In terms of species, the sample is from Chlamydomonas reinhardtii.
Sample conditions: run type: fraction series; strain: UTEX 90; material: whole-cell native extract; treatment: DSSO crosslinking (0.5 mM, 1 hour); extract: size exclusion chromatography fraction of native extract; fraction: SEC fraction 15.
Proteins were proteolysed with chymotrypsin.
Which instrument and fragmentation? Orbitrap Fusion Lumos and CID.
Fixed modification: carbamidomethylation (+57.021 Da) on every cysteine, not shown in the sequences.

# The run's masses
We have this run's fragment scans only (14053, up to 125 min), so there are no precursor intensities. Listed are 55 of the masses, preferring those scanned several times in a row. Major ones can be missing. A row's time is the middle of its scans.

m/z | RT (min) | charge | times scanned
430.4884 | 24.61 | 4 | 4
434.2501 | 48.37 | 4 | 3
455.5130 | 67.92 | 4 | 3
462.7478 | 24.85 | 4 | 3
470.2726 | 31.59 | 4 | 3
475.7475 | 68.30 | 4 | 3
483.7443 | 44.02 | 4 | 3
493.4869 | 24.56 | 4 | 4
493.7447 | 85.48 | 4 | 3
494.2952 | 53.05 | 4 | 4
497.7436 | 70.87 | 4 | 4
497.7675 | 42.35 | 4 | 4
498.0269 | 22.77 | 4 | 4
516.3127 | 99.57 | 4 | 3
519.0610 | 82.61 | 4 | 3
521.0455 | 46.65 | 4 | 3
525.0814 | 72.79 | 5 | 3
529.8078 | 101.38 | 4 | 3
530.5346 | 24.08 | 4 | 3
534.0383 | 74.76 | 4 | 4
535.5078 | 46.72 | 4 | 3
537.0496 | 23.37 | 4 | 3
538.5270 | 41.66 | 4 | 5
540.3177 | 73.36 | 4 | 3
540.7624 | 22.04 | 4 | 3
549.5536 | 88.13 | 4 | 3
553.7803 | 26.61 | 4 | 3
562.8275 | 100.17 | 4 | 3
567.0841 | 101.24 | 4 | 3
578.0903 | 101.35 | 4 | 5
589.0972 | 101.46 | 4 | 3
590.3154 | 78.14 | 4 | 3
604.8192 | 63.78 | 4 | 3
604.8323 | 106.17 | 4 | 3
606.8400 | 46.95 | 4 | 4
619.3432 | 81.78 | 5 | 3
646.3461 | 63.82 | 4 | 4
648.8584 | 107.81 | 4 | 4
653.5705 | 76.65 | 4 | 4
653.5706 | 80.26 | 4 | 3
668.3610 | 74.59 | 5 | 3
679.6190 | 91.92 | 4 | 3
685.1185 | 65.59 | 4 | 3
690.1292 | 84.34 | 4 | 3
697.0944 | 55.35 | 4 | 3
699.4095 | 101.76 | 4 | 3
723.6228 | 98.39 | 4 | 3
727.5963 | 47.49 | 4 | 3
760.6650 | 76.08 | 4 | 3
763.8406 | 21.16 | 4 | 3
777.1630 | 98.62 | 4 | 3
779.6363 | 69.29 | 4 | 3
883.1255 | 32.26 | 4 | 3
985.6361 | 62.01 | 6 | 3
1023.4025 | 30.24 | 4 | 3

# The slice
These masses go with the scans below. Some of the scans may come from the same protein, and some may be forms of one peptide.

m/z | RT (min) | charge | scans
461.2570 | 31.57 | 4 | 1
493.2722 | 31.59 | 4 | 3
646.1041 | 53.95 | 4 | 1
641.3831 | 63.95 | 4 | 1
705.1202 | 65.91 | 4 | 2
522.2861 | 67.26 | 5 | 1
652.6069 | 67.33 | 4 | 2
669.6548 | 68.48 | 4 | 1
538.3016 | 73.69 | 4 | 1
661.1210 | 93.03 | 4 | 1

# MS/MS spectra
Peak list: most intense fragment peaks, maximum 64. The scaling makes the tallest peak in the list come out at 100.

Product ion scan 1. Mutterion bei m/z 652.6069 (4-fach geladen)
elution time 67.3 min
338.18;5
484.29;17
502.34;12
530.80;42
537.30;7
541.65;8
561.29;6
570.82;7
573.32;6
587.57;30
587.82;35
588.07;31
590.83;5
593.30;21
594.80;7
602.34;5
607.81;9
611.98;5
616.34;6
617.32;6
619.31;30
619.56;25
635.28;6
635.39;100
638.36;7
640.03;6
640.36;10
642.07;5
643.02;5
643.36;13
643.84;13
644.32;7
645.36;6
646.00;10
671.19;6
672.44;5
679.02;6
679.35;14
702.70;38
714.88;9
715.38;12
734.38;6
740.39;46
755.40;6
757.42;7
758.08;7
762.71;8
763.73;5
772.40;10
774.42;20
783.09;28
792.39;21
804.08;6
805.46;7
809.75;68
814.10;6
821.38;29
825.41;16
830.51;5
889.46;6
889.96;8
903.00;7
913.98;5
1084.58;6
Match: FLKLAVSAPHDGPVDGLPRIADRY [fairly confident, 90%]
Peaks accounted for: 338.18 = y2+, 502.34 = b4+, 530.80 = y9++, 587.57 = y22++++, 587.82 = y22++++ isotope, 588.07 = y22++++ 2nd isotope, 593.30 = y16+++, 646.00 = y18+++, 672.44 = b6+, 679.02 = y19+++, 679.35 = y19+++ isotope, 702.70 = y20+++, 714.88 = y13++, 715.38 = y13++ isotope, 740.39 = y21+++, 757.42 = b22+++, 772.40 = y14++, 774.42 = b15++, 783.09 = y22+++, 830.51 = b8+, 889.46 = y16++, 889.96 = y16++ isotope

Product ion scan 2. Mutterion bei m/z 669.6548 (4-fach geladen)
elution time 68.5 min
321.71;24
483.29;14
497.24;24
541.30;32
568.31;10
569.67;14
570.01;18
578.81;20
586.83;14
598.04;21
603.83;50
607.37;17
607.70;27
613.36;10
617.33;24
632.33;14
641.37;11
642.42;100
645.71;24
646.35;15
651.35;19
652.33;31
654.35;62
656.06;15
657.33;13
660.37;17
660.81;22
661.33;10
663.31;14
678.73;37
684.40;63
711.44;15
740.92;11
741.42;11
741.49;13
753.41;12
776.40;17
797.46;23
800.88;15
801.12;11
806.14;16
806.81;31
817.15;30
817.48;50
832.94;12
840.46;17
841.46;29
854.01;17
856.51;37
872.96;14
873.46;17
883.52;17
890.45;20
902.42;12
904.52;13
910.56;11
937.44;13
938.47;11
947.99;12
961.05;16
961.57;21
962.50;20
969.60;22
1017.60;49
Match: LIAVKGEAKPTDKEIIIDVPLATKL [fairly confident, 90%]
Peaks accounted for: 321.71 = y6++, 569.67 = b16+++, 570.01 = b16+++ isotope, 607.37 = b17+++, 607.70 = b17+++ isotope, 642.42 = y6+, 645.71 = b18+++, 678.73 = b19+++, 711.44 = b7+, 740.92 = b14++, 741.42 = b14++ isotope, 741.49 = y7+, 797.46 = b15++, 806.14 = b23+++, 817.15 = y23+++, 817.48 = y23+++ isotope, 854.01 = b16++, 856.51 = y8+, 883.52 = y16++, 969.60 = y9+, 1017.60 = b19++

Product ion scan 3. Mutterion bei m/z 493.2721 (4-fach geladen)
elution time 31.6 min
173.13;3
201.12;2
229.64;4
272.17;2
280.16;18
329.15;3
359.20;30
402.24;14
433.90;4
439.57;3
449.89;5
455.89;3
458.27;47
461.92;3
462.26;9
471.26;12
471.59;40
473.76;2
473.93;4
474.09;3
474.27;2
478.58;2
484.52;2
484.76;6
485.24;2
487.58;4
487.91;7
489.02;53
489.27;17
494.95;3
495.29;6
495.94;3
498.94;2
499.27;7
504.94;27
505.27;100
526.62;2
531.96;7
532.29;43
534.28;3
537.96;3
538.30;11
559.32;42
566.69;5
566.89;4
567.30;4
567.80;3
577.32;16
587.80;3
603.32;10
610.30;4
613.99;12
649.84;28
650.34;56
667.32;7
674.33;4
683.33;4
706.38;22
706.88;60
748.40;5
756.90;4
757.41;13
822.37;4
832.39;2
Match: QRGTLLEKEENITVSPR [fairly confident, 90%]
Peaks accounted for: 229.64 = y4++, 272.17 = y2+, 280.16 = y5++, 359.20 = y3+, 458.27 = y4+, 471.26 = b12+++, 489.02 = precursor-NH3++++, 489.27 = precursor-NH3++++ isotope, 504.94 = b13+++, 537.96 = b14+++, 559.32 = y5+, 649.84 = b11++, 706.38 = b12++, 756.90 = b13++

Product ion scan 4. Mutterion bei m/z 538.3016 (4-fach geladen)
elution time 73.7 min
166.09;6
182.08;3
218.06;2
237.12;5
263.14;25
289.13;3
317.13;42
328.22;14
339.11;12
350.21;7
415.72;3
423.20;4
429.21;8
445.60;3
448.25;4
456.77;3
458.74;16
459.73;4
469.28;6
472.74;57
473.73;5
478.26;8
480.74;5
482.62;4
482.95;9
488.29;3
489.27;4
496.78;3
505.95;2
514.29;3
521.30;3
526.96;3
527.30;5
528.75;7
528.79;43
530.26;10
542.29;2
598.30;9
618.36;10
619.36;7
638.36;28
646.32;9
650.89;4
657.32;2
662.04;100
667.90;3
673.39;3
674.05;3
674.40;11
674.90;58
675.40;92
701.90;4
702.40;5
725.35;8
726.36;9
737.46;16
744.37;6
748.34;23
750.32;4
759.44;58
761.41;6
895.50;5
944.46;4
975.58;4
Match: RALRNSDVPLLVAGIHEAAF via the M+1 peak [tentative, 55%]
Peaks accounted for: 166.09 = y1+, 237.12 = y2+, 445.60 = b12+++, 469.28 = b13+++, 488.29 = b14+++, 514.29 = y10++, 618.36 = b11++, 619.36 = y12++, 638.36 = b18+++, 662.04 = b19+++, 667.90 = b12++, 726.36 = y7-H2O+, 744.37 = y7+

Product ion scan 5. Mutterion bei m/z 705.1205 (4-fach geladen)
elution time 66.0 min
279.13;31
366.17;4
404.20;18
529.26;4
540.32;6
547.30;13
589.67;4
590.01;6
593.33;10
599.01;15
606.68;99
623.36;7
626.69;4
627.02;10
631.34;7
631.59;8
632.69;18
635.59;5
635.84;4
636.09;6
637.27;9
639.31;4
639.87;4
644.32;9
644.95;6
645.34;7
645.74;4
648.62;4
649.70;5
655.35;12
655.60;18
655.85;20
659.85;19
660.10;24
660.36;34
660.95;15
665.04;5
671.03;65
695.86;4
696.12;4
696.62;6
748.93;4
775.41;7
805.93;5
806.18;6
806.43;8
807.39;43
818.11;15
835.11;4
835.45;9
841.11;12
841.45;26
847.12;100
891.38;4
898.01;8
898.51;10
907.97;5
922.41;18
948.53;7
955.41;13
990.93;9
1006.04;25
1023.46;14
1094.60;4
Match: RDLLVGKDDLTKAAANITDPTDKSPY [fairly confident, 90%]
Peaks accounted for: 279.13 = y2+, 366.17 = y3+, 404.20 = y7++, 529.26 = int PTDKS, 599.01 = b17+++, 632.69 = b18+++, 671.03 = b19+++, 748.93 = b14++, 775.41 = b22+++, 807.39 = y7+, 818.11 = b23+++, 847.12 = b24+++, 898.01 = b17++, 898.51 = b17++ isotope, 922.41 = y8+, 948.53 = b18++, 1006.04 = b19++, 1023.46 = y9+

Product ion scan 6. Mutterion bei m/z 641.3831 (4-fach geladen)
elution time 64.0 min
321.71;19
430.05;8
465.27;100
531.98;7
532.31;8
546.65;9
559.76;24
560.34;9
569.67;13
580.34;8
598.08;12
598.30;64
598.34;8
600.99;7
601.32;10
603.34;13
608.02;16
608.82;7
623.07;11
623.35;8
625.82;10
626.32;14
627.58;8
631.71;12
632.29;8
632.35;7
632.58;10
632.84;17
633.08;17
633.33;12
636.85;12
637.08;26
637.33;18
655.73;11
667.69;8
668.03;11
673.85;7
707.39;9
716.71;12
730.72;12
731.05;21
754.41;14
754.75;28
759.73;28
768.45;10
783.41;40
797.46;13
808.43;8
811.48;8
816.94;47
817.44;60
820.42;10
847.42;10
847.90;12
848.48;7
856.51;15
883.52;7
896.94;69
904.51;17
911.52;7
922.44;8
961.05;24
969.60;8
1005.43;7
Compared with scan 2, the neutral mass is about 113.09 Da lighter. The peaks in common include that scan's y6++, y8+, y9+ and y16++. Shifted by that mass, divided by the ion's charge: that scan's b16++ to 797.46 (b15++ here), b16+++ to 531.98 (b15+++ here), b17+++ to 569.67 (b16+++ here), b18+++ to 608.02 (b17+++ here), b19++ to 961.05 (b18++ here).
Match: IAVKGEAKPTDKEIIIDVPLATKL [fairly confident, 90%]
Peaks accounted for: 321.71 = y6++, 531.98 = b15+++, 532.31 = b15+++ isotope, 569.67 = b16+++, 608.02 = b17+++, 655.73 = y18+++, 797.46 = b15++, 856.51 = y8+, 883.52 = y16++, 911.52 = b17++, 961.05 = b18++, 969.60 = y9+

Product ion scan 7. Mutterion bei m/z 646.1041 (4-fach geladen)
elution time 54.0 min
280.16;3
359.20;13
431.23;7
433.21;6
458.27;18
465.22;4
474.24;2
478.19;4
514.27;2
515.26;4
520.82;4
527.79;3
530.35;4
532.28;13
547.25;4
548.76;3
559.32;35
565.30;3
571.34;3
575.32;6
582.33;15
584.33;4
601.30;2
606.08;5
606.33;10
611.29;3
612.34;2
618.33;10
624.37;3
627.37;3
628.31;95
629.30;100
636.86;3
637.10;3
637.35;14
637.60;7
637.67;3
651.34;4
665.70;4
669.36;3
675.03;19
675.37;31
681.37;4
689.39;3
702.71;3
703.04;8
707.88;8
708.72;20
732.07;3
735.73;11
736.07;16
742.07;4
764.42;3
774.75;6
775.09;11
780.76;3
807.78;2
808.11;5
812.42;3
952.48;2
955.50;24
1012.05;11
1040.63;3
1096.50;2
Against scan 3, this peptide measures about 611.33 Da heavier. Recurring here: that scan's y3+, y4+, y5+ and y5++. Shifted by that mass, divided by the ion's charge: that scan's b11++ to 955.50 (b17++ here), b12++ to 1012.05 (b18++ here), b12+++ to 675.03 (b18+++ here), b13+++ to 708.72 (b19+++ here).
Match: AAVQELQRGTLLEKEENITVSPR [fairly confident, 90%]
Peaks accounted for: 280.16 = y5++, 359.20 = y3+, 458.27 = y4+, 527.79 = b10++, 559.32 = y5+, 575.32 = b11-H2O++, 584.33 = b11++, 612.34 = b6+, 651.34 = y11++, 675.03 = b18+++, 675.37 = b18+++ isotope, 707.88 = y12++, 708.72 = b19+++, 764.42 = y13++, 780.76 = y20+++, 955.50 = b17++, 1012.05 = b18++

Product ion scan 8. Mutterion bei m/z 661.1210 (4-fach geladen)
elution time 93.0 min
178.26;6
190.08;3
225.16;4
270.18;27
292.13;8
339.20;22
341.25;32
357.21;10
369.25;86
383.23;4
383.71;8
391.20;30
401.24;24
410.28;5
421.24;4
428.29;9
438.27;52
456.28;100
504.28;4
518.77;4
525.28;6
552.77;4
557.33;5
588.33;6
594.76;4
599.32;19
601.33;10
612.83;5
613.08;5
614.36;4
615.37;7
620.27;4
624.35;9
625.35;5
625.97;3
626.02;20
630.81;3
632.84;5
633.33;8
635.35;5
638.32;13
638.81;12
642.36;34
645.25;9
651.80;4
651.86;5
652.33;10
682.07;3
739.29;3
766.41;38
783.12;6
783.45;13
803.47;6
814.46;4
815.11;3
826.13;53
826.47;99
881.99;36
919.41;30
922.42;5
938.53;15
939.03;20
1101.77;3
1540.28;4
Match: SIERNPPIEEVIKTGVIPKFVEF [fairly confident, 90%]
Peaks accounted for: 270.18 = int GVI, 341.25 = int VIK, 383.71 = y6++, 504.28 = int KFVE, 518.77 = b9++, 588.33 = b16+++, 601.33 = int PKFVE, 624.35 = y11-NH3++, 626.02 = b17+++, 632.84 = b11++, 633.33 = b11++ isotope, 652.33 = y5-NH3+, 766.41 = y6+, 783.12 = b21+++, 783.45 = b21+++ isotope, 803.47 = y14++, 814.46 = y21+++, 826.13 = b22+++, 826.47 = b22+++ isotope, 881.99 = b16++, 938.53 = b17++, 939.03 = b17++ isotope

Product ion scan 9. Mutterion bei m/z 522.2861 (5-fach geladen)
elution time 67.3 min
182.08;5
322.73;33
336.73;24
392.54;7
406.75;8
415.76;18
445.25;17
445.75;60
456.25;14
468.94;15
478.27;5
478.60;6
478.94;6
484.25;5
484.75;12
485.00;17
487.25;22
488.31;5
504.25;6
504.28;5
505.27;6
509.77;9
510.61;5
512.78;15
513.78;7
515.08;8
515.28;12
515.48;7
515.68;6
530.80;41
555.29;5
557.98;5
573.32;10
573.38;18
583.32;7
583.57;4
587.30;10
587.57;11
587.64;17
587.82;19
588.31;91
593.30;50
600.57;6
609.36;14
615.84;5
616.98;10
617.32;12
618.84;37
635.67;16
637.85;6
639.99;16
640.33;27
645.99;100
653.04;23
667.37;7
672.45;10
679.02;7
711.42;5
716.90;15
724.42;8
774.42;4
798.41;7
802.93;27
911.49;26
Same neutral mass as scan 1, in a different charge state and at about the same time. Shared peaks include that scan's b6+, b15++, y9++, y16+++, y18+++ and y19+++.
Match: FLKLAVSAPHDGPVDGLPRIADRY [fairly confident, 90%]
Peaks accounted for: 182.08 = y1+, 336.73 = b6++, 392.54 = y10+++, 406.75 = b8-H2O++, 415.76 = b8++, 445.25 = b13+++, 445.75 = y7++, 478.27 = b14+++, 478.60 = b14+++ isotope, 478.94 = b14+++ 2nd isotope, 530.80 = y9++, 573.32 = b17+++, 573.38 = b5+, 588.31 = y10++, 593.30 = y16+++, 616.98 = y17+++, 617.32 = y17+++ isotope, 618.84 = b12++, 637.85 = y11++, 645.99 = y18+++, 667.37 = b13++, 672.45 = b6+, 679.02 = y19+++, 716.90 = b14++, 774.42 = b15++, 802.93 = b16++

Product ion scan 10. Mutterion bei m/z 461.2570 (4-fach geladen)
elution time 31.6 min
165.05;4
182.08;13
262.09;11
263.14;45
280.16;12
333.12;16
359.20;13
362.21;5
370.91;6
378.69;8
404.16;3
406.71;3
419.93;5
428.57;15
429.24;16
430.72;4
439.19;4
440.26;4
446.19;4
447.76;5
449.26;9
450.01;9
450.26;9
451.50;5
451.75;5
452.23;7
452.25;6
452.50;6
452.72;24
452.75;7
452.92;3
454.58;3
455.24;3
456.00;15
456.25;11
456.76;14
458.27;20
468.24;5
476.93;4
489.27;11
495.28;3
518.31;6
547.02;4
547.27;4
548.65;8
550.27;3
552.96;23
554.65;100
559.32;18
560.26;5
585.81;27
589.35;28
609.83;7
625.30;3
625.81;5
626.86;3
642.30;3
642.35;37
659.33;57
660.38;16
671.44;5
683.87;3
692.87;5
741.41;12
Against scan 3, this peptide measures about 128.06 Da lighter. Shared peaks include that scan's y3+, y4+, y5+ and y5++. Shifted by that mass, divided by the ion's charge: scan 3's b11++ to 585.81 (b10++ here), b12++ to 642.35 (b11++ here), b12+++ to 428.57 (b11+++ here), b13++ to 692.87 (b12++ here), b14+++ to 495.28 (b13+++ here).
Match: RGTLLEKEENITVSPR [leaning, 75%]
Peaks accounted for: 280.16 = y5++, 359.20 = y3+, 428.57 = b11+++, 440.26 = y4-H2O+, 456.76 = precursor-H2O++++, 458.27 = y4+, 495.28 = b13+++, 559.32 = y5+, 585.81 = b10++, 642.35 = b11++, 683.87 = b12-H2O++, 692.87 = b12++

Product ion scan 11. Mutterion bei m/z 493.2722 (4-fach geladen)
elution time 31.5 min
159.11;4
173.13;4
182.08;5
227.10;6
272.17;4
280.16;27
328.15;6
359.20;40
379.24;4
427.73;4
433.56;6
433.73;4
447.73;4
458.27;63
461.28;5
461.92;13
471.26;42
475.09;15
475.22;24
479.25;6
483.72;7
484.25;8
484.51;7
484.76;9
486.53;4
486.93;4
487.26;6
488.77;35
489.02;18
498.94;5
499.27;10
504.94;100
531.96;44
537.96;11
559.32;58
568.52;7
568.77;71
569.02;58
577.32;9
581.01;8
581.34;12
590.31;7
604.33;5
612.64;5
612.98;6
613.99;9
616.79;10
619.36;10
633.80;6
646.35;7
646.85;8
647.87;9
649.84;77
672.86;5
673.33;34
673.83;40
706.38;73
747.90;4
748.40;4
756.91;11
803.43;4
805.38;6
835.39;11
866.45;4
The same precursor as scan 3 and at about the same time. The peaks in common include that scan's b13++, b13+++, b14+++, y2+, y3+, y4+, y5+ and y5++.
Match: QRGTLLEKEENITVSPR [fairly confident, 90%]
Peaks accounted for: 272.17 = y2+, 280.16 = y5++, 359.20 = y3+, 433.56 = b11+++, 458.27 = y4+, 471.26 = b12+++, 488.77 = precursor-H2O++++, 489.02 = precursor-NH3++++, 504.94 = b13+++, 537.96 = b14+++, 559.32 = y5+, 649.84 = b11++, 706.38 = b12++, 747.90 = b13-H2O++, 748.40 = b13-NH3++, 756.91 = b13++

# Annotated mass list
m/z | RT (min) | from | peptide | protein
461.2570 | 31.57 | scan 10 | RGTLLEKEENITVSPR (uncertain) | PSAF, if the peptide is right
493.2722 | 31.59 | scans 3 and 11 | QRGTLLEKEENITVSPR | PSAF
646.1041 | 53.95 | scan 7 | AAVQELQRGTLLEKEENITVSPR | PSAF
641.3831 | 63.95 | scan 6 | IAVKGEAKPTDKEIIIDVPLATKL | PSAF
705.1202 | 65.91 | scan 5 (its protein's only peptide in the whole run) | RDLLVGKDDLTKAAANITDPTDKSPY | Uncharacterized protein (A0A2K3DPU1) (rests on one peptide)
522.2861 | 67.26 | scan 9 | FLKLAVSAPHDGPVDGLPRIADRY | Sulfatase N-terminal domain-containing protein (A0A2K3DUM3)
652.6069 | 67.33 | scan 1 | FLKLAVSAPHDGPVDGLPRIADRY | Sulfatase N-terminal domain-containing protein (A0A2K3DUM3)
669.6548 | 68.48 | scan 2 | LIAVKGEAKPTDKEIIIDVPLATKL | PSAF
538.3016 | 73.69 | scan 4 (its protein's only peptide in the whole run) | RALRNSDVPLLVAGIHEAAF via the M+1 peak (uncertain) | Uncharacterized protein (A0A2K3DPU1), if the peptide is right (rests on one peptide)
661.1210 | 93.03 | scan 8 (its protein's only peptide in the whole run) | SIERNPPIEEVIKTGVIPKFVEF | Importin subunit alpha (A8J9Q1) (rests on one peptide)

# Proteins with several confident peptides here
- Scans 2, 3, 6, 7 and 11: 4 peptides of Photosystem I reaction center subunit III, chloroplastic (PSAF, P12356). These scans cover residues 171-195 and 205-227 of its 227 residues. Scan 10 may belong here too.